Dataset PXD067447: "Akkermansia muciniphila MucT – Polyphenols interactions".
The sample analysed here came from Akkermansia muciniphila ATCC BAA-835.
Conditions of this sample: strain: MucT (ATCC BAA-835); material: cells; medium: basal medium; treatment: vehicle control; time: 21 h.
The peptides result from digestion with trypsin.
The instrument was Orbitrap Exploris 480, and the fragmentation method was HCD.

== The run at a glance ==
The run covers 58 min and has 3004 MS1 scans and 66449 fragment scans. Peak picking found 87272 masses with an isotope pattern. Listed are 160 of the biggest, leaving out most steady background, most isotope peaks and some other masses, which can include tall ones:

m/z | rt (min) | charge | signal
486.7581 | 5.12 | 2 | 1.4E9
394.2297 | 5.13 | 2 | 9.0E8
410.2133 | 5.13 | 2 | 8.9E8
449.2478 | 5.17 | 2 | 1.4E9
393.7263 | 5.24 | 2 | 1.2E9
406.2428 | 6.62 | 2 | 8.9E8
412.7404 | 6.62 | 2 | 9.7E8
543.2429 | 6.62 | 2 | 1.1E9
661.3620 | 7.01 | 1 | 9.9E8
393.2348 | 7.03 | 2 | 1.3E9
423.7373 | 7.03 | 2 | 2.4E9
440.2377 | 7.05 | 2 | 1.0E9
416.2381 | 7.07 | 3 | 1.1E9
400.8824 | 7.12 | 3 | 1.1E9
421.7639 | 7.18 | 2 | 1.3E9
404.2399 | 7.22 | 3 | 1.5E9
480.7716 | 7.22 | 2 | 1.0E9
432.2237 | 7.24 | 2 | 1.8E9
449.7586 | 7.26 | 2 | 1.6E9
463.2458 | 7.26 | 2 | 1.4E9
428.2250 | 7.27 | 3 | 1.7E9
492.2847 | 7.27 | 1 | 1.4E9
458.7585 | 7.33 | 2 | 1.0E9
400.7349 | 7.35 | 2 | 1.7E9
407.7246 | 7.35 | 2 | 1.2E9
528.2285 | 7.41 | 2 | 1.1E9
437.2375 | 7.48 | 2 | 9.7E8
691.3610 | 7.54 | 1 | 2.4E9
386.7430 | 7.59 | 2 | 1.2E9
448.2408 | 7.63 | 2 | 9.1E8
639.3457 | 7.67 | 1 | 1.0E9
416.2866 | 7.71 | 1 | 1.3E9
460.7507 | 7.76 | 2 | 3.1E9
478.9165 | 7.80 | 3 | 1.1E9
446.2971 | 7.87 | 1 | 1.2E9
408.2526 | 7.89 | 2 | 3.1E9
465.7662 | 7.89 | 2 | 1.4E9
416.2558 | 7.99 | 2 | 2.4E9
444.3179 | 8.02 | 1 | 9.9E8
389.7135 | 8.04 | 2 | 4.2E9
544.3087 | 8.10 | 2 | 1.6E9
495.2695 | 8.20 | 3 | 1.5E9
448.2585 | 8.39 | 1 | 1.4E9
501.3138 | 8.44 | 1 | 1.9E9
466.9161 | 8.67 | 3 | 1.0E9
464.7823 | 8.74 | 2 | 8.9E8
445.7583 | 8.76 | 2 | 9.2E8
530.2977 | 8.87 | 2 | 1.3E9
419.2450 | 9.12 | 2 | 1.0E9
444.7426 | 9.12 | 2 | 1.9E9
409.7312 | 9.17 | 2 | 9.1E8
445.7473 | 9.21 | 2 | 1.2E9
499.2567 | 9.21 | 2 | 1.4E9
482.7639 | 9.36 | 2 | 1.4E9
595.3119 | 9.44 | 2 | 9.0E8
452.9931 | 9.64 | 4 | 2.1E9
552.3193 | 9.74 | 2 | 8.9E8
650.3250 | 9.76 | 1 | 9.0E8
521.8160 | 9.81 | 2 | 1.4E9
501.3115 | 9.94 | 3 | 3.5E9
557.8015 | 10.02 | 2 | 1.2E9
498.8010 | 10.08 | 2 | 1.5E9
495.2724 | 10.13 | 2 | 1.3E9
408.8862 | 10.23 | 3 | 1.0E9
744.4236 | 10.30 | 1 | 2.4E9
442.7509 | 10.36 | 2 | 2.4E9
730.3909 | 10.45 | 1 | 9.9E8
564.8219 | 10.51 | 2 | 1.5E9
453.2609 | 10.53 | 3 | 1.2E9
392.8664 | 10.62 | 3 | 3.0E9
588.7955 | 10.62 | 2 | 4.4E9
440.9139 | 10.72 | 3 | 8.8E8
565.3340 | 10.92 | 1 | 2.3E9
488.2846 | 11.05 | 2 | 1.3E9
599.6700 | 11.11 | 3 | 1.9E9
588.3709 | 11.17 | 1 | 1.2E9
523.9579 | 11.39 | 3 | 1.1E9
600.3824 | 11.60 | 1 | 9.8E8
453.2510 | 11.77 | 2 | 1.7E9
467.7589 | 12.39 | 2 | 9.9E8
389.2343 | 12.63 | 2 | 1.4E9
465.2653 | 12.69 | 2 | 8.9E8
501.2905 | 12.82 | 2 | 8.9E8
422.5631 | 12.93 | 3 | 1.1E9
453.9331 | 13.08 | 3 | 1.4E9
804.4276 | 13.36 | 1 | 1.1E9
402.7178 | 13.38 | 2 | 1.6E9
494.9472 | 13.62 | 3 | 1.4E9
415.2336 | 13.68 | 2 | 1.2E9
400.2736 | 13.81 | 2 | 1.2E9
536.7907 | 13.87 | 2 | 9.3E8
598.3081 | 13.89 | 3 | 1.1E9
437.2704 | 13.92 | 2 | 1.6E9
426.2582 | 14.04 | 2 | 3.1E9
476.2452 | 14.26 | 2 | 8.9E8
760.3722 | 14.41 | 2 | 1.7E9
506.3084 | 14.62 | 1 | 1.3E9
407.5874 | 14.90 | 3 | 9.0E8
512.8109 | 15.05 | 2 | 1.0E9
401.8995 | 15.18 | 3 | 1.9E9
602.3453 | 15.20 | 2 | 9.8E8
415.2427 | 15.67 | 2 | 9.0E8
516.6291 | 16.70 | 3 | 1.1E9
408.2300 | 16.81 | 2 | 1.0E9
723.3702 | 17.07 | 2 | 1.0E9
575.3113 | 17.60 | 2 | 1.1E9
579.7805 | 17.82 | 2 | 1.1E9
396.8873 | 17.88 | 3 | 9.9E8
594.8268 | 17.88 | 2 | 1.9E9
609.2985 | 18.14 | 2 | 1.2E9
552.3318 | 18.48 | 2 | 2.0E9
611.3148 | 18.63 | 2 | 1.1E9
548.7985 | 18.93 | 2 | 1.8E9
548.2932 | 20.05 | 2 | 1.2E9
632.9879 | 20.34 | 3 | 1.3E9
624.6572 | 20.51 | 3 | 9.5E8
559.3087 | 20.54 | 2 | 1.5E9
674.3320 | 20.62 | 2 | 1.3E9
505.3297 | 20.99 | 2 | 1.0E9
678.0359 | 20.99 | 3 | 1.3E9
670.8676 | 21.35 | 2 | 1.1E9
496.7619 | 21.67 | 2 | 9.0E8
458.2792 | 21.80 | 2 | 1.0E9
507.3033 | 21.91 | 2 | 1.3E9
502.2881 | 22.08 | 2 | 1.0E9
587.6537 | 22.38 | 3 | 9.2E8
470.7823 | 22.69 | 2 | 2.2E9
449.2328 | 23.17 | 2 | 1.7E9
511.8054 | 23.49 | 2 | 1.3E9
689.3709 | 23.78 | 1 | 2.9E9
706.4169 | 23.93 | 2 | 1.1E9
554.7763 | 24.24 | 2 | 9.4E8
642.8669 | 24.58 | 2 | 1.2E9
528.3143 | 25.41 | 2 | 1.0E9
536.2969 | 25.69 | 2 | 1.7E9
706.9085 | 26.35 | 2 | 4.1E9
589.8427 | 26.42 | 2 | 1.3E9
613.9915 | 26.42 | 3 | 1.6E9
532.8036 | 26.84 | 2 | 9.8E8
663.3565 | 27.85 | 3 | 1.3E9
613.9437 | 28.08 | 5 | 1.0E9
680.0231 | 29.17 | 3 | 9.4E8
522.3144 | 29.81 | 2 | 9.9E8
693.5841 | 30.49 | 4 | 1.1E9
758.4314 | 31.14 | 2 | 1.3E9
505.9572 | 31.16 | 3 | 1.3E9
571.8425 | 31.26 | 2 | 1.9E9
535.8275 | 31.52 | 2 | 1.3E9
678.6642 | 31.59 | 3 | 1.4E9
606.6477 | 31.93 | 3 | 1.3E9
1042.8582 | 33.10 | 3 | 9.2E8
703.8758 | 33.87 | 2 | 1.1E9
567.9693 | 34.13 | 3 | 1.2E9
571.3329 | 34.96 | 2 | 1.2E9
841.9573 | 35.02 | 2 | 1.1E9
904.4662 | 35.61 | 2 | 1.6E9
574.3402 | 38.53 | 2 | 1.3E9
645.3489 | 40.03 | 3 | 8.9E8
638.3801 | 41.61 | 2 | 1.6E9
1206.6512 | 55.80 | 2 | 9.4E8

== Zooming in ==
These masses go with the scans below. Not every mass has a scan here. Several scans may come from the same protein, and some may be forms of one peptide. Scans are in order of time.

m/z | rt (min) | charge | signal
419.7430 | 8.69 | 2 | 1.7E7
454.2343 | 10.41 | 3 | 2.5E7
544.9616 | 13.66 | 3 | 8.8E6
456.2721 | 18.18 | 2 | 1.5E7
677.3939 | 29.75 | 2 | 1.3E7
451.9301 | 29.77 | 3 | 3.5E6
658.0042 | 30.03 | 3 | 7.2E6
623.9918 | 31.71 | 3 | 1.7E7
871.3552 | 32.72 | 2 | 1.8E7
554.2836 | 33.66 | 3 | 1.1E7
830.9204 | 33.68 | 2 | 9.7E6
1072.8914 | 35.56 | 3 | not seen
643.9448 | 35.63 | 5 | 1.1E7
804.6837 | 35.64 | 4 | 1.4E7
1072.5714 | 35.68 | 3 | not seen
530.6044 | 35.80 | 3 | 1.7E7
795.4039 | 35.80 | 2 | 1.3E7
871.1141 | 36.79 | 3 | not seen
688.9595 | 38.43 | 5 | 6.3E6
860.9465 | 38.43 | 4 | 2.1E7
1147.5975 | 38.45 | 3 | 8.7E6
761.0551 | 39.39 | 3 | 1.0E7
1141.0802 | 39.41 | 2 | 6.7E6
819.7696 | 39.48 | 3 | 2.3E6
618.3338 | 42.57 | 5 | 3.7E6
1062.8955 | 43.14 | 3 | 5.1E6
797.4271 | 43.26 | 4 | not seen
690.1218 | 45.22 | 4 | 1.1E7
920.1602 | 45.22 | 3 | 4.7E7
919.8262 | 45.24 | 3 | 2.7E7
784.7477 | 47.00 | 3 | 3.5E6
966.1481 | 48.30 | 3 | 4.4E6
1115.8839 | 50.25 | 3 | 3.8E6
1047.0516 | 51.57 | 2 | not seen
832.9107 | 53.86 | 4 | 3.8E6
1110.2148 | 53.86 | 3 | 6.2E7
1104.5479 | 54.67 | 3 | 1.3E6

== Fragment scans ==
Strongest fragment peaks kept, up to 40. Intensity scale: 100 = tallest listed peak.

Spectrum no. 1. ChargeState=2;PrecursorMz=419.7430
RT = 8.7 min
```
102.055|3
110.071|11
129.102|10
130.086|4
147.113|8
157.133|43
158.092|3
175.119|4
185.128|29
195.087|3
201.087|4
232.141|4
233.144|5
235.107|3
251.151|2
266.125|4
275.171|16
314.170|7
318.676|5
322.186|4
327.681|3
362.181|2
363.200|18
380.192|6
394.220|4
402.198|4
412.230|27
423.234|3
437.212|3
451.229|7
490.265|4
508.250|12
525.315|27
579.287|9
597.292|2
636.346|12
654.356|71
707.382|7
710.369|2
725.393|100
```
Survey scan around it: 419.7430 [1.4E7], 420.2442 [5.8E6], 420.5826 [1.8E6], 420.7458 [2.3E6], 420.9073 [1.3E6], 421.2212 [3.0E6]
Fragment ions: 147.113 -> y1, 275.171 -> y3, 412.230 -> y4, 525.315 -> y5, 654.356 -> y6, 327.681 -> y6++, 725.393 -> y7, 363.200 -> y7++, 185.128 -> b2, 314.170 -> b3, 129.102 -> y1-H2O, 130.086 -> y1-NH3, 394.220 -> y4-H2O, 636.346 -> y6-H2O, 318.676 -> y6-H2O++, 707.382 -> y7-H2O, 157.133 -> a2, 195.087 -> internal HG, 201.087 -> internal AE, 251.151 -> internal LH, 266.125 -> internal HGA, 362.181 -> internal ELH-H2O, 380.192 -> internal ELH, 437.212 -> internal ELHG, 451.229 -> internal AELH, 102.055 -> Imm-E, 110.071 -> Imm-H
Rank 1: LAELHGAK, probability 0.99
From: Phospho-N-acetylmuramoyl-pentapeptide-transferase (mraY, B2UPL5)

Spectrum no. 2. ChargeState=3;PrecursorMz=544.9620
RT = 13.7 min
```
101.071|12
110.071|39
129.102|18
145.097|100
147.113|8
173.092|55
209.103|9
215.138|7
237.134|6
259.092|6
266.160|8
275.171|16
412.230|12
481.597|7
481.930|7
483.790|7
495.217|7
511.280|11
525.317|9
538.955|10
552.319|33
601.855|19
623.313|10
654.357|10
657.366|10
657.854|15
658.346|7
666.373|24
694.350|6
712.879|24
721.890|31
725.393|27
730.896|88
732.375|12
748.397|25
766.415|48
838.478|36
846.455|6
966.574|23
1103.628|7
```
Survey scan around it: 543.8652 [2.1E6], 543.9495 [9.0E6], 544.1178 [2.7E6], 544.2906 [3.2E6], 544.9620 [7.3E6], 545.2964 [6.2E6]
Compared with scan 1, the neutral mass is about 794.39 Da heavier. The peaks in common include scan 1's y1, y3, y4, y5, y6 and y7.
Fragment ions: 147.113 -> y1, 275.171 -> y3, 412.230 -> y4, 525.317 -> y5, 654.357 -> y6, 725.393 -> y7, 838.478 -> y8, 966.574 -> y9, 483.790 -> y9++, 1103.628 -> y10, 552.319 -> y10++, 601.855 -> y11++, 666.373 -> y12++, 730.896 -> y13++, 766.415 -> y14++, 511.280 -> y14+++, 173.092 -> b2, 129.102 -> y1-H2O, 657.366 -> y12-H2O++, 721.890 -> y13-H2O++, 145.097 -> a2, 538.955 -> parent-H2O+++, 237.134 -> internal VH, 259.092 -> internal EE, 266.160 -> internal HK, 495.217 -> internal EEVH, 110.071 -> Imm-H
Rank 1: TAEEVHKLAELHGAK, probability 0.99
From: Phospho-N-acetylmuramoyl-pentapeptide-transferase (mraY, B2UPL5)

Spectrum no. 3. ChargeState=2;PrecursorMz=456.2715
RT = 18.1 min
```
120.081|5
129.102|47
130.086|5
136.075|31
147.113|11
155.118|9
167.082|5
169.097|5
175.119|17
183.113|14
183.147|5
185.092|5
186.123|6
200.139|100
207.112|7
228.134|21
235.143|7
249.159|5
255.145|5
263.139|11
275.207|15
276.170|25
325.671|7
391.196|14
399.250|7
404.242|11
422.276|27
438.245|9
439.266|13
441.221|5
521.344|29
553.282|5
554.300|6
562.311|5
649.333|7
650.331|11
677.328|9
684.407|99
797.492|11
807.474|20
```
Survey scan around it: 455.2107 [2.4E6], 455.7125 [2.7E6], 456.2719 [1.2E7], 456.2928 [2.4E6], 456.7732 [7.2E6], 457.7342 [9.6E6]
Fragment ions: 147.113 -> y1, 275.207 -> y2, 422.276 -> y3, 521.344 -> y4, 684.407 -> y5, 797.492 -> y6, 399.250 -> y6++, 228.134 -> b2, 391.196 -> b3, 129.102 -> y1-H2O, 130.086 -> y1-NH3, 200.139 -> a2, 235.143 -> internal YV-CO, 263.139 -> internal YV, 276.170 -> internal FK, 120.081 -> Imm-F, 136.075 -> Imm-Y
Rank 1: NLYVFKK, probability 0.99
From: Enolase (eno, A0AAX0WI26)

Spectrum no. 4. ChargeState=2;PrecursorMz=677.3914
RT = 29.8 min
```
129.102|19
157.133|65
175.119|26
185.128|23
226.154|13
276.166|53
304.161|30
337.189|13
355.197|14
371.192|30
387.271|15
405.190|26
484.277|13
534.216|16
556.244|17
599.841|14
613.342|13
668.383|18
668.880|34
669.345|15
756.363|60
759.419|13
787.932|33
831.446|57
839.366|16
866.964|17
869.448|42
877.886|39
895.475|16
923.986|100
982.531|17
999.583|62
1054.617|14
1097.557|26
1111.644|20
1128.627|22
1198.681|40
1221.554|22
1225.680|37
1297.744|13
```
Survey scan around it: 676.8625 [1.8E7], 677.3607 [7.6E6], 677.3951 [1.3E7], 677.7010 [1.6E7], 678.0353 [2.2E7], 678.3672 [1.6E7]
Fragment ions: 175.119 -> y1, 387.271 -> y3, 999.583 -> y9, 1128.627 -> y10, 1225.680 -> y11, 613.342 -> y11++, 226.154 -> b2, 355.197 -> b3, 337.189 -> b3-H2O, 668.383 -> parent-H2O++, 668.880 -> parent-NH3++
Rank 1: KPEPDSLLSIVR, probability 0.90
From: phosphoglycolate phosphatase (Amuc_0179, B2ULX9)

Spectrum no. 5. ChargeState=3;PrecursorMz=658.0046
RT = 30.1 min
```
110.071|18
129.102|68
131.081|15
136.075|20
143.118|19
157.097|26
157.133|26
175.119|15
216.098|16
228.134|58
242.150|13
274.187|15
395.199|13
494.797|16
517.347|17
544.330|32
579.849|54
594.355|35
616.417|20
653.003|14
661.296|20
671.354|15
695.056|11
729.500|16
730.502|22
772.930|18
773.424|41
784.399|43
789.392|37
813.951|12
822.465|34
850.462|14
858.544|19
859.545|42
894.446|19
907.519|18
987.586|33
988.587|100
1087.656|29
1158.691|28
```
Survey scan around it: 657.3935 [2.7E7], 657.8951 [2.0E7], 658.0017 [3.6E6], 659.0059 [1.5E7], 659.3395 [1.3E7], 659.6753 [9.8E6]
Fragment ions: 671.354 -> y12++, 784.399 -> y14++, 894.446 -> y16++, 242.150 -> b3, 129.102 -> y1-H2O, 157.133 -> a2, 110.071 -> Imm-H, 136.075 -> Imm-Y
Rank 1: ALGYPEHSVDAIREMVGK, probability 0.60; or something unlisted, probability 0.40
From: phosphoglycolate phosphatase (Amuc_0179, B2ULX9), if the peptide is right
Looks chimeric with: GVAVEEIVKLTR (2+), giving 157.097 -> b2, 175.119 -> y1, 228.134 -> b3, 517.347 -> y4, 616.417 -> y5, 729.500 -> y6, 858.544 -> y7, 987.586 -> y8

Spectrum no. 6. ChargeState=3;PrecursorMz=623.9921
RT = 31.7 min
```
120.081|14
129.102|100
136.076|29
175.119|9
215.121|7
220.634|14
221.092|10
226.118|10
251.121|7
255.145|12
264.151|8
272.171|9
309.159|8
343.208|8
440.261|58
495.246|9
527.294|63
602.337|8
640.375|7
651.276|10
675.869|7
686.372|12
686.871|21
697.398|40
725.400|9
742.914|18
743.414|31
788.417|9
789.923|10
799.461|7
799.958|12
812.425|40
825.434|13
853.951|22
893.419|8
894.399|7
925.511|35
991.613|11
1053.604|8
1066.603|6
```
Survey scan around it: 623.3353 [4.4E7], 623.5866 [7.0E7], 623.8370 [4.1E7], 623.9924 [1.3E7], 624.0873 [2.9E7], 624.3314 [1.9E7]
Fragment ions: 175.119 -> y1, 1066.603 -> y9, 602.337 -> y10++, 675.869 -> y11++, 725.400 -> y12++, 789.923 -> y13++, 825.434 -> y14++, 853.951 -> y15++, 221.092 -> b2, 120.081 -> Imm-F, 136.076 -> Imm-Y
Rank 1: YGAEVFHALKDVLHDR, probability 0.99
From: Enolase (eno, A0AAX0WI26)
Looks chimeric with: KMFEDNKLLGNFKLDGISPAPR (4+), giving 272.171 -> y2, 343.208 -> y3, 440.261 -> y4, 527.294 -> y5, 640.375 -> y6, 651.276 -> b5, 697.398 -> y7, 812.425 -> y8, 893.419 -> b7, 925.511 -> y9, 1053.604 -> y10

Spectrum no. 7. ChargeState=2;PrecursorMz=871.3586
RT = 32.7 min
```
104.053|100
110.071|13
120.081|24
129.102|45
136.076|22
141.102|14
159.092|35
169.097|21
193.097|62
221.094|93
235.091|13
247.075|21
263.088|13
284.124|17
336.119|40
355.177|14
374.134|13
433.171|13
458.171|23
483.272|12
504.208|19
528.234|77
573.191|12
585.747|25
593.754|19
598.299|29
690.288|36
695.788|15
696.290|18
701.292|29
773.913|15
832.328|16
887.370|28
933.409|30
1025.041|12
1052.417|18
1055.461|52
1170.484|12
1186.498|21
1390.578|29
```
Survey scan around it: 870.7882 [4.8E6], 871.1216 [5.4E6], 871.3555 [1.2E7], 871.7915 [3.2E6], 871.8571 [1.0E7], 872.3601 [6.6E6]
Fragment ions: 1052.417 -> y9, 221.094 -> b2, 336.119 -> b3, 433.171 -> b4, 504.208 -> b5, 690.288 -> b6, 933.409 -> b8, 1390.578 -> b12, 695.788 -> b12++, 193.097 -> a2, 141.102 -> internal PA-CO, 169.097 -> internal PA, 235.091 -> internal MM-CO, 247.075 -> internal MD, 263.088 -> internal MM, 284.124 -> internal DPA, 355.177 -> internal PAW, 458.171 -> internal DPNM, 483.272 -> internal PAWK, 598.299 -> internal PAWKD, 104.053 -> Imm-M, 136.076 -> Imm-Y, 159.092 -> Imm-W, 696.290 -> b12++ iso1
Rank 1: GYDPAWKDPNMDMMA, probability 0.99
From: XRE family transcriptional regulator (Amuc_0572, B2UPD2)

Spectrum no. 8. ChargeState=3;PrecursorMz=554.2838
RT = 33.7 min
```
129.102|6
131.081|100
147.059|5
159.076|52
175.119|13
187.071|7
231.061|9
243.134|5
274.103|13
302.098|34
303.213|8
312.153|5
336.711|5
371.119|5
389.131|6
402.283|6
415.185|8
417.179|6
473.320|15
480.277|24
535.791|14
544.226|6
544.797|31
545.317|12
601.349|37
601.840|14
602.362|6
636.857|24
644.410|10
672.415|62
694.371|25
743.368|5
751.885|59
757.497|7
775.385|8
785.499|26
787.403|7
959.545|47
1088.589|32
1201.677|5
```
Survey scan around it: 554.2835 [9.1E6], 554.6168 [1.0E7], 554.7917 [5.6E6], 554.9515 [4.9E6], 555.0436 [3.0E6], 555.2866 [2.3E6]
Fragment ions: 175.119 -> y1, 303.213 -> y2, 402.283 -> y3, 473.320 -> y4, 672.415 -> y6, 336.711 -> y6++, 785.499 -> y7, 959.545 -> y8, 480.277 -> y8++, 1088.589 -> y9, 544.797 -> y9++, 1201.677 -> y10, 636.857 -> y11++, 694.371 -> y12++, 751.885 -> y13++, 787.403 -> y14++, 159.076 -> b2, 274.103 -> b3, 389.131 -> b4, 535.791 -> y9-H2O++, 743.368 -> y13-NH3++, 371.119 -> b4-H2O, 131.081 -> a2, 187.071 -> internal AD, 231.061 -> internal DD, 243.134 -> internal LE, 302.098 -> internal ADD, 415.185 -> internal DDAL, 417.179 -> internal LEC(pam)
Rank 1: SADDALEC(pam)IAQAVKR, probability 0.90
From: Enolase (eno, A0AAX0WI26)

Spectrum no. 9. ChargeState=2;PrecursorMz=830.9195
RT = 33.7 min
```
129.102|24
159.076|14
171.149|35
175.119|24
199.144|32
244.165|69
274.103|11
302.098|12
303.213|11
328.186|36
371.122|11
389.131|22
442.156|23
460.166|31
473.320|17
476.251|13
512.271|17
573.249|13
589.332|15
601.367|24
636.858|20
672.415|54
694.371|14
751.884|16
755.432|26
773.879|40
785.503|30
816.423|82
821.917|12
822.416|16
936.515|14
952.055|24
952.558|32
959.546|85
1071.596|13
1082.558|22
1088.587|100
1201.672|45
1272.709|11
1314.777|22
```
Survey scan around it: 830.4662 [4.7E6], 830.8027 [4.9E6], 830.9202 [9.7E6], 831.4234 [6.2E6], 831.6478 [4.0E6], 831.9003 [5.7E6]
Same neutral mass as scan 8, at another charge and at about the same time. Shared peaks include scan 8's y6, y7, y8, y9, y10, y11++, y12++ and y13++.
Fragment ions: 175.119 -> y1, 303.213 -> y2, 473.320 -> y4, 672.415 -> y6, 785.503 -> y7, 959.546 -> y8, 1088.587 -> y9, 1201.672 -> y10, 1272.709 -> y11, 636.858 -> y11++, 694.371 -> y12++, 751.884 -> y13++, 159.076 -> b2, 274.103 -> b3, 389.131 -> b4, 460.166 -> b5, 573.249 -> b6, 371.122 -> b4-H2O, 442.156 -> b5-H2O, 821.917 -> parent-H2O++, 302.098 -> internal ADD, 822.416 -> parent-H2O++ iso1
Rank 1: SADDALEC(pam)IAQAVKR, probability 0.90
From: Enolase (eno, A0AAX0WI26)

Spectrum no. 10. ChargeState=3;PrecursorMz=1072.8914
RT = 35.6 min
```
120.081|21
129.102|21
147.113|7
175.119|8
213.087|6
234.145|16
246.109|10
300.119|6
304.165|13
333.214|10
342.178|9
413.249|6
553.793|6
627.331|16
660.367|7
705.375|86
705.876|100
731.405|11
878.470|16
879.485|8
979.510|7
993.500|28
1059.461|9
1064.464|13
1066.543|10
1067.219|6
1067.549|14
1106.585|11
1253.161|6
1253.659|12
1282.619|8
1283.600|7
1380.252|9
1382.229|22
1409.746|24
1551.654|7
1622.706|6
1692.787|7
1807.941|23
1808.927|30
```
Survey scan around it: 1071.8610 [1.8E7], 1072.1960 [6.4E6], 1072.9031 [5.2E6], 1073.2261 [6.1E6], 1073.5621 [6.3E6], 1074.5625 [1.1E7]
Fragment ions: 175.119 -> y1, 1253.161 -> y22++, 342.178 -> b3, 1409.746 -> b26++, 1253.659 -> b12-H2O, 1067.219 -> parent-NH3+++, 1067.549 -> parent-NH3+++ iso1
Rank 1: VNQIGSLTETLDTVELAKDN(deam)KYSAIISHR, probability 0.40; or FGLFPNVTHVQGLVARHFSRTGEGWFEK, probability 0.10; or something unlisted, probability 0.50
From: Enolase (eno, A0AAX0WI26), if the peptide is right

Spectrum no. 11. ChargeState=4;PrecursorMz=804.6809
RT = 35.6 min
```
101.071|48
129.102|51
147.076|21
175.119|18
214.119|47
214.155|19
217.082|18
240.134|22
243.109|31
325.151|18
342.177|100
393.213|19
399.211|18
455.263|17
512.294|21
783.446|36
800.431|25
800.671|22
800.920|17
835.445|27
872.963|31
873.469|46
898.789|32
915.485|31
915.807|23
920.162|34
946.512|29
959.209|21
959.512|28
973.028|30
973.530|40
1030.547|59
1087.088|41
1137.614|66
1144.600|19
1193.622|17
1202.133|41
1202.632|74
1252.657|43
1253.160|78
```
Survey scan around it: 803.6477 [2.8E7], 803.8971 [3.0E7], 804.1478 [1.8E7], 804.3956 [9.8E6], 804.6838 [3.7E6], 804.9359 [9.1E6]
Fragment ions: 175.119 -> y1, 399.211 -> y3, 512.294 -> y4, 783.446 -> y7, 946.512 -> y8, 872.963 -> y15++, 973.028 -> y17++, 1030.547 -> y18++, 1087.088 -> y19++, 1137.614 -> y20++, 1202.133 -> y21++, 1252.657 -> y22++, 835.445 -> y22+++, 214.119 -> b2, 342.177 -> b3, 455.263 -> b4, 1193.622 -> y21-NH3++, 325.151 -> b3-NH3, 800.431 -> parent-NH3++++, 217.082 -> internal DT, 243.109 -> internal NQ, 101.071 -> Imm-Q, 873.469 -> y15++ iso1, 973.530 -> y17++ iso1, 1202.632 -> y21++ iso1, 1253.160 -> y22++ iso1
Rank 1: VNQIGSLTETLDTVELAKDNKYSAIISHR, probability 0.99
From: Enolase (eno, A0AAX0WI26)

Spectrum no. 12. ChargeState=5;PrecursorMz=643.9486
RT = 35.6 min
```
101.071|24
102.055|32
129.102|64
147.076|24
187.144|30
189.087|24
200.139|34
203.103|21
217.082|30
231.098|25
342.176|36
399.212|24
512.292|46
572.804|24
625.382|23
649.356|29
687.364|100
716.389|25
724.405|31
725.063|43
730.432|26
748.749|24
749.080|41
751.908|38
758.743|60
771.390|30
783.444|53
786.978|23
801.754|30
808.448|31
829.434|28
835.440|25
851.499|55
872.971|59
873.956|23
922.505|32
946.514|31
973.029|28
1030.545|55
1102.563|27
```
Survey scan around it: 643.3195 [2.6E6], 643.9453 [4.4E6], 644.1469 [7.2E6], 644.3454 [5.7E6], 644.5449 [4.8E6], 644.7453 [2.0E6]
Same neutral mass as scan 11, at another charge and at about the same time. Recurring here: scan 11's b3, y3, y7, y8, y15++, y17++, y18++ and y22+++.
Fragment ions: 399.212 -> y3, 625.382 -> y5, 783.444 -> y7, 946.514 -> y8, 716.389 -> y12++, 751.908 -> y13++, 808.448 -> y14++, 872.971 -> y15++, 922.505 -> y16++, 973.029 -> y17++, 1030.545 -> y18++, 687.364 -> y18+++, 725.063 -> y19+++, 758.743 -> y20+++, 801.754 -> y21+++, 835.440 -> y22+++, 342.176 -> b3, 189.087 -> internal DT-CO, 200.139 -> internal AK, 203.103 -> internal TE-CO, 217.082 -> internal DT, 231.098 -> internal TE, 101.071 -> Imm-Q, 102.055 -> Imm-E
Rank 1: VNQIGSLTETLDTVELAKDNKYSAIISHR, probability 0.90
From: Enolase (eno, A0AAX0WI26)

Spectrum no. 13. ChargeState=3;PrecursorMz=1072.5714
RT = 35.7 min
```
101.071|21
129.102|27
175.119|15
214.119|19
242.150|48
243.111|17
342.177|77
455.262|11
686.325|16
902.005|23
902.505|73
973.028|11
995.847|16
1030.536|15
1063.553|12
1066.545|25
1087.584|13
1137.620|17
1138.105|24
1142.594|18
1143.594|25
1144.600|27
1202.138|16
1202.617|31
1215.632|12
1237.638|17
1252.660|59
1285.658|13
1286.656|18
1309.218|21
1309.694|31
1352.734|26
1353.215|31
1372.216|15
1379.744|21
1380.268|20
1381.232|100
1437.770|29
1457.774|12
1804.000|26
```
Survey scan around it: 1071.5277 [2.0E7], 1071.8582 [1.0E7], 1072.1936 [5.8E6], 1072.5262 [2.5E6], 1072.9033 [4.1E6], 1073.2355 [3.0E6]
The same neutral mass as scan 11, at another charge and at about the same time. Recurring here: that scan's b3, b4, y1, y17++, y18++, y20++, y21++ and y22++.
Fragment ions: 175.119 -> y1, 973.028 -> y17++, 1030.536 -> y18++, 1137.620 -> y20++, 1202.138 -> y21++, 1252.660 -> y22++, 1309.218 -> y23++, 1352.734 -> y24++, 1381.232 -> y25++, 1437.770 -> y26++, 214.119 -> b2, 342.177 -> b3, 455.262 -> b4, 1285.658 -> y11-H2O, 1286.656 -> y11-NH3, 1372.216 -> y25-H2O++, 1066.545 -> parent-H2O+++, 242.150 -> internal QI, 243.111 -> internal NQ, 101.071 -> Imm-Q
Rank 1: VNQIGSLTETLDTVELAKDNKYSAIISHR, probability 0.90
From: Enolase (eno, A0AAX0WI26)

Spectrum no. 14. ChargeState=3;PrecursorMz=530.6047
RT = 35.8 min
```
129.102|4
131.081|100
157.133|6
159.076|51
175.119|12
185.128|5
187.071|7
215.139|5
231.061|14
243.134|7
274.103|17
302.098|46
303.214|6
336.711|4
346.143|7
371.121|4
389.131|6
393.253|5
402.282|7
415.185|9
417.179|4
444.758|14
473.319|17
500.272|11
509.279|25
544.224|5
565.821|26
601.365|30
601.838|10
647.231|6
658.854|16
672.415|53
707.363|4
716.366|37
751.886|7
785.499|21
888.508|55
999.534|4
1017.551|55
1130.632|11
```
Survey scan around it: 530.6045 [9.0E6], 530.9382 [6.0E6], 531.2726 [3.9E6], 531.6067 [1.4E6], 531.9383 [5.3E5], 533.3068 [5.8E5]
Against scan 9, this peptide measures about 71.03 Da lighter. The peaks in common include scan 9's b2, b3, b4, y1, y2, y4, y6 and y7. Moved by the same mass, divided by the ion's charge: that scan's y8 to 888.508, y9 to 1017.551, y10 to 1130.632, y12++ to 658.854, y13++ to 716.366.
Fragment ions: 175.119 -> y1, 303.214 -> y2, 402.282 -> y3, 473.319 -> y4, 672.415 -> y6, 336.711 -> y6++, 785.499 -> y7, 393.253 -> y7++, 888.508 -> y8, 444.758 -> y8++, 1017.551 -> y9, 509.279 -> y9++, 1130.632 -> y10, 565.821 -> y10++, 658.854 -> y12++, 716.366 -> y13++, 751.886 -> y14++, 159.076 -> b2, 274.103 -> b3, 389.131 -> b4, 999.534 -> y9-H2O, 500.272 -> y9-H2O++, 707.363 -> y13-H2O++, 371.121 -> b4-H2O, 131.081 -> a2, 157.133 -> internal AL-CO, 185.128 -> internal AL, 187.071 -> internal AD, 215.139 -> internal LE-CO, 231.061 -> internal DD, 243.134 -> internal LE, 302.098 -> internal ADD, 346.143 -> internal LEC, 415.185 -> internal DDAL, 417.179 -> internal ALEC
Rank 1: SADDALECIAQAVKR, probability 0.99
From: Enolase (eno, A0AAX0WI26)

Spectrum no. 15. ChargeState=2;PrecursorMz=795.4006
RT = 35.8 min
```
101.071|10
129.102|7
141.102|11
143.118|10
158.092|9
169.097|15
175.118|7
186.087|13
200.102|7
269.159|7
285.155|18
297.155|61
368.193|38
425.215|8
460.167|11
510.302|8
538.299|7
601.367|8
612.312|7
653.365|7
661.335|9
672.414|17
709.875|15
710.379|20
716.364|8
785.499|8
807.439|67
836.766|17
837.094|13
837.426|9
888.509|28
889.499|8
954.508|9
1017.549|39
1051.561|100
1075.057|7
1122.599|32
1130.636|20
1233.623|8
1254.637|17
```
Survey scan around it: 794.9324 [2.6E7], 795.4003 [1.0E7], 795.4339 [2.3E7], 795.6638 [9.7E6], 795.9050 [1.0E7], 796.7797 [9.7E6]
The same neutral mass as scan 14, at another charge and at about the same time. The peaks in common include scan 14's y1, y6, y7, y8, y9, y10 and y13++.
Fragment ions: 175.118 -> y1, 672.414 -> y6, 785.499 -> y7, 888.509 -> y8, 1017.549 -> y9, 1130.636 -> y10, 716.364 -> y13++, 460.167 -> b5, 158.092 -> y1-NH3, 101.071 -> Imm-Q
Rank 1: SADDALECIAQAVKR, probability 0.99
From: Enolase (eno, A0AAX0WI26)
Looks chimeric with: GIPAQAPFPGPYFVK (2+), giving 538.299 -> b6, 653.365 -> y5, 807.439 -> y7, 954.508 -> y8, 1051.561 -> y9, 1122.599 -> y10

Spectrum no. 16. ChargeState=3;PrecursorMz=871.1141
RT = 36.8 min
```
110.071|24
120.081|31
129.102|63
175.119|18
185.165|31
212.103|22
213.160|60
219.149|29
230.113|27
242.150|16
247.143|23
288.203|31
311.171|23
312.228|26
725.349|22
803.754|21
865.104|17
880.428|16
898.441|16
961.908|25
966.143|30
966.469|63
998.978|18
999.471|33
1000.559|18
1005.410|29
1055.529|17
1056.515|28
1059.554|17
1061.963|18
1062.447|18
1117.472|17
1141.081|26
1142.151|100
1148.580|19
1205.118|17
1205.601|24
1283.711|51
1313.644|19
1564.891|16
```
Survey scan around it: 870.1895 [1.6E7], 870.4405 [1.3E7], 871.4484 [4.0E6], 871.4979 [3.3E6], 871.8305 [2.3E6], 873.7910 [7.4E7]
Fragment ions: 880.428 -> y9, 1059.554 -> y19++, 1141.081 -> y20++, 1205.118 -> y21++, 803.754 -> y21+++, 129.102 -> y1-H2O, 865.104 -> parent-H2O+++
Rank 1: MAKYNQLLRIEEELGNDAVYGGK, probability 0.60; or something unlisted, probability 0.40
From: Enolase (eno, A0AAX0WI26), if the peptide is right

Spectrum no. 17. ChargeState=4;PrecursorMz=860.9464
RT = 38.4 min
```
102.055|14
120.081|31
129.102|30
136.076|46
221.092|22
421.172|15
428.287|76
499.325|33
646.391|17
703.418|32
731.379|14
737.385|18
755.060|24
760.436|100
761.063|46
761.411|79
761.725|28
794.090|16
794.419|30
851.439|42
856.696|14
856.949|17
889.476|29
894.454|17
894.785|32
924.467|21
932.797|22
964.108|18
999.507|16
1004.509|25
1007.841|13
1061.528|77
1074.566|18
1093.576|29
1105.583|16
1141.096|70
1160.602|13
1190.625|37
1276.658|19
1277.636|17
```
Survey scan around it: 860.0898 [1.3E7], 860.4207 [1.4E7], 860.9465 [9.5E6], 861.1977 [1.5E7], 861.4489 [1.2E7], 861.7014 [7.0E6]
Fragment ions: 428.287 -> y4, 499.325 -> y5, 646.391 -> y6, 703.418 -> y7, 760.436 -> y8, 889.476 -> y9, 1004.509 -> y10, 1061.528 -> y11, 1160.602 -> y12, 999.507 -> y20++, 221.092 -> b2, 421.172 -> b4, 1105.583 -> b20++, 737.385 -> b20+++, 1141.096 -> b21++, 761.063 -> b21+++, 1190.625 -> b22++, 794.090 -> b22+++, 1276.658 -> b24++, 851.439 -> b24+++, 894.454 -> b25+++, 129.102 -> y1-H2O, 856.696 -> parent-NH3++++, 102.055 -> Imm-E, 120.081 -> Imm-F, 136.076 -> Imm-Y, 794.419 -> b22+++ iso1, 856.949 -> parent-NH3++++ iso1, 894.785 -> b25+++ iso1
Rank 1: YGAEVFHALKDVLHDRGLSTAVGDEGGFAPALK, probability 0.90
From: Enolase (eno, A0AAX0WI26)

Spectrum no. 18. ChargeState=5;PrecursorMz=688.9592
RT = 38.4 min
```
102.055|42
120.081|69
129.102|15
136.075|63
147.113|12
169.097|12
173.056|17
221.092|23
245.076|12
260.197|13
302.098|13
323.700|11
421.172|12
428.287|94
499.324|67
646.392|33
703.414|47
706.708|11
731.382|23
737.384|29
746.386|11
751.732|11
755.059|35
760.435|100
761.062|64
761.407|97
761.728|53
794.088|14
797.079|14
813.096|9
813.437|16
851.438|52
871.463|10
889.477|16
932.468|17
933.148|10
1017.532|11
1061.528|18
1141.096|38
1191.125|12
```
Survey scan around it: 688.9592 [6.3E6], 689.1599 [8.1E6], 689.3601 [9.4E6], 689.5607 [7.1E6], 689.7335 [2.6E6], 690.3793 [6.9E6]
Same neutral mass as scan 17, at another charge and at about the same time. Recurring here: that scan's b24+++, y4, y5, y6, y7, y8, y9 and y11.
Fragment ions: 147.113 -> y1, 260.197 -> y2, 428.287 -> y4, 499.324 -> y5, 646.392 -> y6, 323.700 -> y6++, 703.414 -> y7, 760.435 -> y8, 889.477 -> y9, 1061.528 -> y11, 221.092 -> b2, 421.172 -> b4, 737.384 -> b20+++, 1141.096 -> b21++, 761.062 -> b21+++, 794.088 -> b22+++, 813.096 -> b23+++, 851.438 -> b24+++, 932.468 -> b27+++, 129.102 -> y1-H2O, 871.463 -> y9-H2O, 169.097 -> internal AP, 173.056 -> internal GD, 245.076 -> internal DE, 302.098 -> internal GDE, 102.055 -> Imm-E, 120.081 -> Imm-F, 136.075 -> Imm-Y, 813.437 -> b23+++ iso1
Rank 1: YGAEVFHALKDVLHDRGLSTAVGDEGGFAPALK, probability 0.90
From: Enolase (eno, A0AAX0WI26)

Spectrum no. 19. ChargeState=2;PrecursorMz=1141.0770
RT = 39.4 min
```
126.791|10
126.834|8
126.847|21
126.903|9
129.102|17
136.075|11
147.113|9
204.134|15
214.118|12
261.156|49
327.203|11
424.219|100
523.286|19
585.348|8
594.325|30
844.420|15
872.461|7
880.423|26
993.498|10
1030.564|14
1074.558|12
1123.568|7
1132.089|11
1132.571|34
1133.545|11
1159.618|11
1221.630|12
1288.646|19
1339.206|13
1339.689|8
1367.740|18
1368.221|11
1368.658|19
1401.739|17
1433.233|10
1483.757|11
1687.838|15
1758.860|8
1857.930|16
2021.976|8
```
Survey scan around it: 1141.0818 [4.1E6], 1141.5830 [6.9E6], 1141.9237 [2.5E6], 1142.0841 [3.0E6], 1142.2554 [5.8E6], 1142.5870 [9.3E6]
Fragment ions: 147.113 -> y1, 204.134 -> y2, 261.156 -> y3, 424.219 -> y4, 523.286 -> y5, 594.325 -> y6, 880.423 -> y9, 993.498 -> y10, 1030.564 -> b8, 1159.618 -> b9, 1288.646 -> b10, 1401.739 -> b11, 1687.838 -> b14, 844.420 -> b14++, 1758.860 -> b15, 1857.930 -> b16, 129.102 -> y1-H2O, 1132.571 -> parent-NH3++, 136.075 -> Imm-Y
Rank 1: YNQLLRIEEELGNDAVYGGK, probability 0.99
From: Enolase (eno, A0AAX0WI26)
Looks chimeric with: VNLMTMGPEGAKITNASQLVFFTTATDRNPAK (3+), giving 214.118 -> b2, 327.203 -> b3, 585.348 -> y5, 872.461 -> y8, 1074.558 -> y10

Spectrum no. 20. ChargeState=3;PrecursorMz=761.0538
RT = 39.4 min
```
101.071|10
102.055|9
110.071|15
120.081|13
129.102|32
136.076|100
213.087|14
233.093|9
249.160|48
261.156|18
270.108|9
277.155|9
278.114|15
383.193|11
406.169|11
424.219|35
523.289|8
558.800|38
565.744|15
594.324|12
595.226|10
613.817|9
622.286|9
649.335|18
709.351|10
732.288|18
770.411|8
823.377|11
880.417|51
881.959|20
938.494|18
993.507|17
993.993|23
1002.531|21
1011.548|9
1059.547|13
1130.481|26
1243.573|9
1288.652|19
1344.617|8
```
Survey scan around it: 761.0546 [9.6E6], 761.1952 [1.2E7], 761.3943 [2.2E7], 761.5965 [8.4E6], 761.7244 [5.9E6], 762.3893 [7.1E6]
The same neutral mass as scan 19, at another charge and at about the same time. Shared peaks include that scan's b10, y3, y4, y5, y6, y9 and y10.
Fragment ions: 261.156 -> y3, 424.219 -> y4, 523.289 -> y5, 594.324 -> y6, 709.351 -> y7, 880.417 -> y9, 993.507 -> y10, 881.959 -> y16++, 938.494 -> y17++, 1002.531 -> y18++, 1059.547 -> y19++, 278.114 -> b2, 406.169 -> b3, 1288.652 -> b10, 129.102 -> y1-H2O, 101.071 -> Imm-Q, 102.055 -> Imm-E, 136.076 -> Imm-Y
Rank 1: YNQLLRIEEELGNDAVYGGK, probability 0.99
From: Enolase (eno, A0AAX0WI26)
Looks chimeric with: YLPDLGIAHHTIGNALKPGDLFLTLGAGNVHECGMR (5+), giving 277.155 -> b2, 732.288 -> y6, 1130.481 -> y11, 1243.573 -> y12, 1344.617 -> y13

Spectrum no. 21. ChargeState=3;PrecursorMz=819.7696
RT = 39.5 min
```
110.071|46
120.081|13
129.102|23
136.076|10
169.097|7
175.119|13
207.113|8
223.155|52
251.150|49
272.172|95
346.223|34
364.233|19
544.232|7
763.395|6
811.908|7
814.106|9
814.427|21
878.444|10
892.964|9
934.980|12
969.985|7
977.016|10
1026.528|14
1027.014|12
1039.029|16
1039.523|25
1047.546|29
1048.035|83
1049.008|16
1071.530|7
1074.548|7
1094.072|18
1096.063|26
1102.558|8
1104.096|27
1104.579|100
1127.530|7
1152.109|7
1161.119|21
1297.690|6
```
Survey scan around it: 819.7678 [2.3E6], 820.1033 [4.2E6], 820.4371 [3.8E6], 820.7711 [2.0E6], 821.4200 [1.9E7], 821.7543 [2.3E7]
Fragment ions: 175.119 -> y1, 272.172 -> y2, 251.150 -> b2, 364.233 -> b3, 1039.029 -> y17-NH3++, 1152.109 -> y19-NH3++, 346.223 -> b3-H2O, 223.155 -> a2, 110.071 -> Imm-H, 120.081 -> Imm-F, 1039.523 -> y17-NH3++ iso1
Rank 1: HILPEIPFREVMGFSERFPR, probability 0.60; or something unlisted, probability 0.40
From: phosphoglycolate phosphatase (Amuc_0179, B2ULX9), if the peptide is right

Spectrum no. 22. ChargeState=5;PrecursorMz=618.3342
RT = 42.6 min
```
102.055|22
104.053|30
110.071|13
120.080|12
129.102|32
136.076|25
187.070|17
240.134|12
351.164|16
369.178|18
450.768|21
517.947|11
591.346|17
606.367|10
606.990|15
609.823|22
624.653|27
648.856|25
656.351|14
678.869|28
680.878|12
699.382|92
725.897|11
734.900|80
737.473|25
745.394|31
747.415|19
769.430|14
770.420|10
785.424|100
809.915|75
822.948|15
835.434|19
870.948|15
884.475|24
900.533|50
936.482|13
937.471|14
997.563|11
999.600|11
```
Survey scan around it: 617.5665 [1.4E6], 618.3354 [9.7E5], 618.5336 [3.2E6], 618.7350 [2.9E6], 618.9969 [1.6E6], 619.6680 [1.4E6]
Fragment ions: 737.473 -> y7, 900.533 -> y8, 450.768 -> y8++, 999.600 -> y9, 678.869 -> y13++, 680.878 -> b11++, 745.394 -> b12++, 809.915 -> b13++, 102.055 -> Imm-E, 104.053 -> Imm-M, 110.071 -> Imm-H, 136.076 -> Imm-Y
Rank 1: MAKYNQLLRIEEELGNDAVYGGKIHIL, probability 0.90
From: Enolase (eno, A0AAX0WI26)

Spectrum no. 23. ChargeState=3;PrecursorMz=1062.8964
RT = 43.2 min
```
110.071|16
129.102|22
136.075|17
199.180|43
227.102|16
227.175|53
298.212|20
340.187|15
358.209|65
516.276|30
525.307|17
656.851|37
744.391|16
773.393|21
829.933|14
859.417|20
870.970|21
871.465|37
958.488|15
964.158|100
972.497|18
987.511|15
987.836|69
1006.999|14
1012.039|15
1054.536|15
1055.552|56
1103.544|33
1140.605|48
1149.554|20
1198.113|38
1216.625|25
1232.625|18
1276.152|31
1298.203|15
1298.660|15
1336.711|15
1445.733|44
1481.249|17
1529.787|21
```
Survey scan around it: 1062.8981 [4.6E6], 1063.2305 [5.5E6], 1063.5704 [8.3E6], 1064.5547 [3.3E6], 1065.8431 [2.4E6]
Fragment ions: 358.209 -> y3, 516.276 -> y5, 744.391 -> y7, 859.417 -> y8, 972.497 -> y9, 1103.544 -> y10, 1216.625 -> y11, 870.970 -> y16++, 987.511 -> y28+++, 227.175 -> b2, 298.212 -> b3, 129.102 -> y1-H2O, 199.180 -> a2, 340.187 -> internal PEI, 525.307 -> internal PAIDK, 110.071 -> Imm-H, 871.465 -> y16++ iso1
Rank 1: IIAPEISGHDATLQPAIDKIMIDLDGTPNK, probability 0.90
From: Enolase (eno, A0AAX0WI26)

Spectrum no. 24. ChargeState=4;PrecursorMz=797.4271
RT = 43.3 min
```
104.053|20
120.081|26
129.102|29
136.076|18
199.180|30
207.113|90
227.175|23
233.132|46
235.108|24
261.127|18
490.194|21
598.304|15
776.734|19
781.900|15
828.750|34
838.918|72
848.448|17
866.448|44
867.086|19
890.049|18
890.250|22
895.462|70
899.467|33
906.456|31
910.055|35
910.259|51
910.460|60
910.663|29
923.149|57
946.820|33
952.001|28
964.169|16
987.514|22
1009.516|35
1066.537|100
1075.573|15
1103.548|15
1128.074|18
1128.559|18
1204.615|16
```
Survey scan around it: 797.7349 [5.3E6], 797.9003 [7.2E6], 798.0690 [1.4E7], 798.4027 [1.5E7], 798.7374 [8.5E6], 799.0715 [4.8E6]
Same neutral mass as scan 23, at another charge and at about the same time. Recurring here: scan 23's b2, y10 and y28+++.
Fragment ions: 1103.548 -> y10, 987.514 -> y28+++, 227.175 -> b2, 129.102 -> y1-H2O, 199.180 -> a2, 104.053 -> Imm-M
Rank 1: IIAPEISGHDATLQPAIDKIMIDLDGTPNK, probability 0.60; or something unlisted, probability 0.40
From: Enolase (eno, A0AAX0WI26), if the peptide is right
Looks chimeric with: M(ox)INDLINQMVEAGVHLGHQTR (3+), giving 261.127 -> b2, 490.194 -> b4, 598.304 -> y5, 848.448 -> y7, 1075.573 -> y10, 1204.615 -> y11

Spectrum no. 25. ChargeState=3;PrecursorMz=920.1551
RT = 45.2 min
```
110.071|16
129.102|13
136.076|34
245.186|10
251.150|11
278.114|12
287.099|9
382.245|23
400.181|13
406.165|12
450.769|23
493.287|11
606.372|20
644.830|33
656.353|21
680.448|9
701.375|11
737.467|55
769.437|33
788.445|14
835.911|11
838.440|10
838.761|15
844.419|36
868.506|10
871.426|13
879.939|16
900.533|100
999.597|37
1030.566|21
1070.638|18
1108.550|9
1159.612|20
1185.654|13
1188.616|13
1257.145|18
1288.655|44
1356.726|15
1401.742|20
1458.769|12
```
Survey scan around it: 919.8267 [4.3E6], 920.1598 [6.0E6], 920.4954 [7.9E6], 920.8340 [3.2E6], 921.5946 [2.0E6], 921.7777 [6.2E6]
Fragment ions: 245.186 -> y2, 382.245 -> y3, 680.448 -> y6, 737.467 -> y7, 900.533 -> y8, 450.769 -> y8++, 999.597 -> y9, 1070.638 -> y10, 1185.654 -> y11, 1356.726 -> y13, 278.114 -> b2, 788.445 -> b6, 1030.566 -> b8, 1159.612 -> b9, 1288.655 -> b10, 644.830 -> b10++, 1401.742 -> b11, 701.375 -> b11++, 1458.769 -> b12, 844.419 -> b14++, 879.939 -> b15++, 1188.616 -> b21++, 1257.145 -> b22++, 835.911 -> b14-NH3++, 871.426 -> b15-NH3++, 251.150 -> internal IH, 287.099 -> internal GND, 400.181 -> internal LGND, 110.071 -> Imm-H, 136.076 -> Imm-Y
Rank 1: YNQLLRIEEELGNDAVYGGKIHIL isolated at M+1, probability 0.90
From: Enolase (eno, A0AAX0WI26)

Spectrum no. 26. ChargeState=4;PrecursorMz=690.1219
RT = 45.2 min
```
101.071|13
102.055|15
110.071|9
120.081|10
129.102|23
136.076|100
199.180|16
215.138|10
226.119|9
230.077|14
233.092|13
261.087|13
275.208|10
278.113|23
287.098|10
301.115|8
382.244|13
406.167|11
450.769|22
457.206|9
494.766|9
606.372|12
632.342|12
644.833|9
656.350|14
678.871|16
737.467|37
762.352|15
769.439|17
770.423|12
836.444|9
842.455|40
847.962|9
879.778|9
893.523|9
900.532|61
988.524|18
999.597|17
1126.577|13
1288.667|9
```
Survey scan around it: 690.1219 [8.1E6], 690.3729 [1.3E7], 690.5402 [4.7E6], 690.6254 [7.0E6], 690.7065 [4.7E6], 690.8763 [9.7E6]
Relative to scan 22, the neutral mass is about 330.18 Da lighter. The peaks in common include that scan's y7, y8, y8++, y9 and y13++. Shifted by that mass, divided by the ion's charge: that scan's b13++ to 644.833 (b10++ here).
Fragment ions: 382.244 -> y3, 737.467 -> y7, 900.532 -> y8, 450.769 -> y8++, 999.597 -> y9, 678.871 -> y13++, 278.113 -> b2, 406.167 -> b3, 632.342 -> b5, 1288.667 -> b10, 644.833 -> b10++, 261.087 -> b2-NH3, 770.423 -> b6-H2O, 230.077 -> internal ND, 287.098 -> internal GND, 301.115 -> internal NDA, 101.071 -> Imm-Q, 102.055 -> Imm-E, 110.071 -> Imm-H, 136.076 -> Imm-Y
Rank 1: YNQLLRIEEELGNDAVYGGKIHIL, probability 0.90
From: Enolase (eno, A0AAX0WI26)

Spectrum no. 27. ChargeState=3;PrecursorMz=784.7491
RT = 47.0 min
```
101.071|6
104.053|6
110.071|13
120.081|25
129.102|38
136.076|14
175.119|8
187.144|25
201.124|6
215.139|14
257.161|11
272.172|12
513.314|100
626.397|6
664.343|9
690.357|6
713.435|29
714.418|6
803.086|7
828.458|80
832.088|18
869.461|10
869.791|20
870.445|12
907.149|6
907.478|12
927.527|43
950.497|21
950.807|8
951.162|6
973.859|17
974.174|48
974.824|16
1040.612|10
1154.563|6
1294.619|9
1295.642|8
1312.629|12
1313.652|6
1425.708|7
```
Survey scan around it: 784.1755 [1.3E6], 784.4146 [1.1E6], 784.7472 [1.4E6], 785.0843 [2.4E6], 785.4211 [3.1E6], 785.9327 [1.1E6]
Fragment ions: 175.119 -> y1, 513.314 -> y5, 257.161 -> y5++, 626.397 -> y6, 713.435 -> y7, 828.458 -> y8, 927.527 -> y9, 1040.612 -> y10, 664.343 -> b6, 1154.563 -> b10, 1312.629 -> b12, 1425.708 -> b13, 1294.619 -> b12-H2O, 187.144 -> internal TL-CO, 201.124 -> internal SI, 215.139 -> internal TL, 104.053 -> Imm-M, 120.081 -> Imm-F
Rank 1: MKTGFVFDLDGTLVDSIPGIAR, probability 0.90
From: phosphoglycolate phosphatase (Amuc_0179, B2ULX9)

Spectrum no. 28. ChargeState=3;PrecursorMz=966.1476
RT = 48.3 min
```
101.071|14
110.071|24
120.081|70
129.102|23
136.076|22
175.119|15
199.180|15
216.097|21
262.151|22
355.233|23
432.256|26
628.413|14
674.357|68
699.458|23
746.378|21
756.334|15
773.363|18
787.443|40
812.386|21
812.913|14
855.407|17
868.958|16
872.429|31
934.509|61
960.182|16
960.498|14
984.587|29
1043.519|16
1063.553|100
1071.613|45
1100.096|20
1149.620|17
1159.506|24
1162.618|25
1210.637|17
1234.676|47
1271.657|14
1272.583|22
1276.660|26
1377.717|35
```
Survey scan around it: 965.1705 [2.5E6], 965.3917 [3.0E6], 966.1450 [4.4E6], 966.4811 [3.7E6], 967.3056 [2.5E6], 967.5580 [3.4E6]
Fragment ions: 175.119 -> y1, 262.151 -> y2, 432.256 -> y4, 674.357 -> y6, 787.443 -> y7, 934.509 -> y8, 1063.553 -> y9, 1162.618 -> y10, 1276.660 -> y11, 1377.717 -> y12, 773.363 -> b8, 872.429 -> b9, 1159.506 -> b12, 1272.583 -> b13, 756.334 -> b8-NH3, 855.407 -> b9-NH3, 216.097 -> internal NT, 101.071 -> Imm-Q, 120.081 -> Imm-F
Rank 1: AMGGNTQLVGDDLFVTNVEFLNQGISR isolated at M+1, probability 0.99
From: Enolase (eno, A0AAX0WI26)

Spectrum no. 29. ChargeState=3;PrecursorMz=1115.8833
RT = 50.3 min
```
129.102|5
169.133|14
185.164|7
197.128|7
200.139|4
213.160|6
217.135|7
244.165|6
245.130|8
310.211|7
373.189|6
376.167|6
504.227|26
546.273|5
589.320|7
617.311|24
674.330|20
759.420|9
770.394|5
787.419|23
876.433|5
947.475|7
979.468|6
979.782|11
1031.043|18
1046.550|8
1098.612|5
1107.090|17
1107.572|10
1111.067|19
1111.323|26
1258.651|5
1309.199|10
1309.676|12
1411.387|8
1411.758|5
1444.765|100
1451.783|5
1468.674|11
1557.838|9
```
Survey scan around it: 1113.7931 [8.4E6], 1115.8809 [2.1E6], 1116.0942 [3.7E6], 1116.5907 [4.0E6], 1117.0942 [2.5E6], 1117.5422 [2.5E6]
Fragment ions: 244.165 -> y2, 1468.674 -> y26++, 213.160 -> b2, 310.211 -> b3, 129.102 -> y1-H2O, 373.189 -> y3-H2O, 185.164 -> a2
Rank 1: VLPVPMMNIINGGAHSDSPIDFQEFMIM(ox)PK isolated at M+1, probability 0.25; or VLPVPMMNIINGGAHSDSPIDFQEFM(ox)IMPK isolated at M+1, probability 0.15; or VLPVPMM(ox)NIINGGAHSDSPIDFQEFMIMPK isolated at M+1, probability 0.10; or VLPVPM(ox)MNIINGGAHSDSPIDFQEFMIMPK isolated at M+1, probability 0.10; or something unlisted, probability 0.40
From: Enolase (eno, A0AAX0WI26), if the peptide is right

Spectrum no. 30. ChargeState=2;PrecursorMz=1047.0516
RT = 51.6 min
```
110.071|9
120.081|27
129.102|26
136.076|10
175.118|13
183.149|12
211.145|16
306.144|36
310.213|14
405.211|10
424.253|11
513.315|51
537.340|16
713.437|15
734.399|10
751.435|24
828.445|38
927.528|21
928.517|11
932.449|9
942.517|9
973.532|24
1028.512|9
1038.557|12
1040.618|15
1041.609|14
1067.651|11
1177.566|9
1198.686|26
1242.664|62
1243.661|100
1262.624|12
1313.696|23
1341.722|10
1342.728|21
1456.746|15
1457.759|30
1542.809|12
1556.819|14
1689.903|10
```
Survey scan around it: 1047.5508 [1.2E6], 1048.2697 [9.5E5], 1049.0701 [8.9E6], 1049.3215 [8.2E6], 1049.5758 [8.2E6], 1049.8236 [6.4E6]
Against scan 27, this peptide measures about 259.14 Da lighter. The peaks in common include scan 27's y1, y5, y7, y8, y9 and y10. Shifted by that mass: that scan's b6 to 405.211 (b4 here).
Fragment ions: 175.118 -> y1, 513.315 -> y5, 713.437 -> y7, 828.445 -> y8, 927.528 -> y9, 1040.618 -> y10, 1198.686 -> y12, 1313.696 -> y13, 306.144 -> b3, 405.211 -> b4, 120.081 -> Imm-F
Rank 1: TGFVFDLDGTLVDSIPGIAR, probability 0.99
From: phosphoglycolate phosphatase (Amuc_0179, B2ULX9)

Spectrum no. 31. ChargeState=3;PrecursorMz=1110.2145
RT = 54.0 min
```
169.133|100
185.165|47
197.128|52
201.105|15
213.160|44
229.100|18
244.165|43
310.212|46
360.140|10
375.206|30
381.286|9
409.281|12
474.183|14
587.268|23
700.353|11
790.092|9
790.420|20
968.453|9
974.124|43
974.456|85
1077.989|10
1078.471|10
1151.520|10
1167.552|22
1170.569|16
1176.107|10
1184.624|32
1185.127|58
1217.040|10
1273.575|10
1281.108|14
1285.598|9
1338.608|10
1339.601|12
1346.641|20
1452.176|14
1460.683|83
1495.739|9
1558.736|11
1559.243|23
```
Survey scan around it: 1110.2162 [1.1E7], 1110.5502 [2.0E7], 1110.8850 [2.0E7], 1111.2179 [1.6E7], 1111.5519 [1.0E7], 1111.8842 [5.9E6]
Fragment ions: 244.165 -> y2, 375.206 -> y3, 1170.569 -> y9, 1285.598 -> y10, 1495.739 -> y12, 1167.552 -> y21++, 1281.108 -> y23++, 1346.641 -> y24++, 1460.683 -> y26++, 1558.736 -> y28++, 213.160 -> b2, 310.212 -> b3, 409.281 -> b4, 1452.176 -> y26-NH3++, 185.165 -> a2, 381.286 -> a4, 169.133 -> internal PV-CO, 197.128 -> internal PV, 201.105 -> internal PM-CO, 229.100 -> internal PM, 360.140 -> internal PMM, 474.183 -> internal PMMN, 587.268 -> internal PMMNI, 700.353 -> internal PMMNII, 1559.243 -> y28++ iso1
Rank 1: VLPVPMMNIINGGAHSDSPIDFQEFMIMPK, probability 0.90
From: Enolase (eno, A0AAX0WI26)

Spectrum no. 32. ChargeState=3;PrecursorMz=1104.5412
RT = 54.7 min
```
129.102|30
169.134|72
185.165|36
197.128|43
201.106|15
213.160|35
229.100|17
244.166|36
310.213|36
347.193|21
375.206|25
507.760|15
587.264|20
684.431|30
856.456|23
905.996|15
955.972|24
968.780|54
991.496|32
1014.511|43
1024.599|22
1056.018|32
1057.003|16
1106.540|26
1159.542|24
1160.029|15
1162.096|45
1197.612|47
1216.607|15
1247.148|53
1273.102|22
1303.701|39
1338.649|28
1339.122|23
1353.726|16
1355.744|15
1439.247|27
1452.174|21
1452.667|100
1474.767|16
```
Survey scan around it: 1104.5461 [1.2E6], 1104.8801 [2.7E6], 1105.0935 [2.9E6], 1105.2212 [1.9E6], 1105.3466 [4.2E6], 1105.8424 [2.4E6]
Fragment ions: 244.166 -> y2, 375.206 -> y3, 1452.174 -> y26++, 213.160 -> b2, 310.213 -> b3, 129.102 -> y1-H2O, 185.165 -> a2
Rank 1: VLPVPMMNIIN(-nh3)GGAHSDSPIDFQEFMIMPK, probability 0.15; or VLPVPMMN(-nh3)IINGGAHSDSPIDFQEFMIMPK, probability 0.15; or something unlisted, probability 0.70
From: Enolase (eno, A0AAX0WI26), if the peptide is right

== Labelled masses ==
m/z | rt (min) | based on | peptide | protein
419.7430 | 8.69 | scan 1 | LAELHGAK | mraY
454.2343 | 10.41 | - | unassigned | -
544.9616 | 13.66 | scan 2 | TAEEVHKLAELHGAK | mraY
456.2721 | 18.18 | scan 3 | NLYVFKK | eno
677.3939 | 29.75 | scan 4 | KPEPDSLLSIVR | phosphoglycolate phosphatase (B2ULX9)
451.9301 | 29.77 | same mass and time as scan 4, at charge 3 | KPEPDSLLSIVR | phosphoglycolate phosphatase (B2ULX9)
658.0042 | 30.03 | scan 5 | ALGYPEHSVDAIREMVGK (uncertain) | phosphoglycolate phosphatase (B2ULX9), if the peptide is right
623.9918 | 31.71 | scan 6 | YGAEVFHALKDVLHDR | eno
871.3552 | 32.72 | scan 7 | GYDPAWKDPNMDMMA | XRE family transcriptional regulator (B2UPD2)
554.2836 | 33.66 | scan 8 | SADDALEC(pam)IAQAVKR | eno
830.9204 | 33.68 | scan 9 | SADDALEC(pam)IAQAVKR | eno
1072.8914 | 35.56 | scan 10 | VNQIGSLTETLDTVELAKDN(deam)KYSAIISHR (only a guess) | eno, if the peptide is right
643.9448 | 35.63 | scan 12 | VNQIGSLTETLDTVELAKDNKYSAIISHR | eno
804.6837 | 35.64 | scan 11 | VNQIGSLTETLDTVELAKDNKYSAIISHR | eno
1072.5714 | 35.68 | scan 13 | VNQIGSLTETLDTVELAKDNKYSAIISHR | eno
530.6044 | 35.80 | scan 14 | SADDALECIAQAVKR | eno
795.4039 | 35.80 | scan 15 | SADDALECIAQAVKR | eno
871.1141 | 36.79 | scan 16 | MAKYNQLLRIEEELGNDAVYGGK (uncertain) | eno, if the peptide is right
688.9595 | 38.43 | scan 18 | YGAEVFHALKDVLHDRGLSTAVGDEGGFAPALK | eno
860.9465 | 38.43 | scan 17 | YGAEVFHALKDVLHDRGLSTAVGDEGGFAPALK | eno
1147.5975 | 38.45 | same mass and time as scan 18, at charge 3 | YGAEVFHALKDVLHDRGLSTAVGDEGGFAPALK | eno
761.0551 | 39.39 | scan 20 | YNQLLRIEEELGNDAVYGGK | eno
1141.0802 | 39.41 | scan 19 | YNQLLRIEEELGNDAVYGGK | eno
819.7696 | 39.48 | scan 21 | HILPEIPFREVMGFSERFPR (uncertain) | phosphoglycolate phosphatase (B2ULX9), if the peptide is right
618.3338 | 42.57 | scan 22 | MAKYNQLLRIEEELGNDAVYGGKIHIL | eno
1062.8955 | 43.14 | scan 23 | IIAPEISGHDATLQPAIDKIMIDLDGTPNK | eno
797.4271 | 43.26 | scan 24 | IIAPEISGHDATLQPAIDKIMIDLDGTPNK (uncertain) | eno, if the peptide is right
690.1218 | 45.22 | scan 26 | YNQLLRIEEELGNDAVYGGKIHIL | eno
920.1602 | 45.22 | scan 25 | YNQLLRIEEELGNDAVYGGKIHIL isolated at M+1 | eno
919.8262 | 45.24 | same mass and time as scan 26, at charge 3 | YNQLLRIEEELGNDAVYGGKIHIL | eno
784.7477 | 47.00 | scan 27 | MKTGFVFDLDGTLVDSIPGIAR | phosphoglycolate phosphatase (B2ULX9)
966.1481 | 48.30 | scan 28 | AMGGNTQLVGDDLFVTNVEFLNQGISR isolated at M+1 | eno
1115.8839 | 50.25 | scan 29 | VLPVPMMNIINGGAHSDSPIDFQEFMIM(ox)PK isolated at M+1 (only a guess) | eno, if the peptide is right
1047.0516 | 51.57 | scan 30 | TGFVFDLDGTLVDSIPGIAR | phosphoglycolate phosphatase (B2ULX9)
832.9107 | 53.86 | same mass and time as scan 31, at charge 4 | VLPVPMMNIINGGAHSDSPIDFQEFMIMPK | eno
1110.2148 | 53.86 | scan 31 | VLPVPMMNIINGGAHSDSPIDFQEFMIMPK | eno
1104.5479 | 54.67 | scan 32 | VLPVPMMNIIN(-nh3)GGAHSDSPIDFQEFMIMPK (only a guess) | eno, if the peptide is right

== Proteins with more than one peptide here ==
- Scans 1 and 2: 2 peptides of Phospho-N-acetylmuramoyl-pentapeptide-transferase (mraY, B2UPL5). These scans cover residues 54-68 of its 367 residues.
- Scans 3, 6, 8, 9, 11, 12, 13, 14, 15, 17, 18, 19, 20, 22, 23, 25, 26, 28 and 31: 11 peptides of Enolase (eno, A0AAX0WI26). These scans cover residues 76-105, 143-172, 183-230, 256-262, 307-333, 343-371 and 403-429 of its 429 residues. Scans 10, 16, 24, 29 and 32 may belong here too.
- Scans 4, 27 and 30: 3 peptides of phosphoglycolate phosphatase (Amuc_0179, B2ULX9). These scans cover residues 1-22 and 146-157 of its 233 residues. Scans 5 and 21 may belong here too.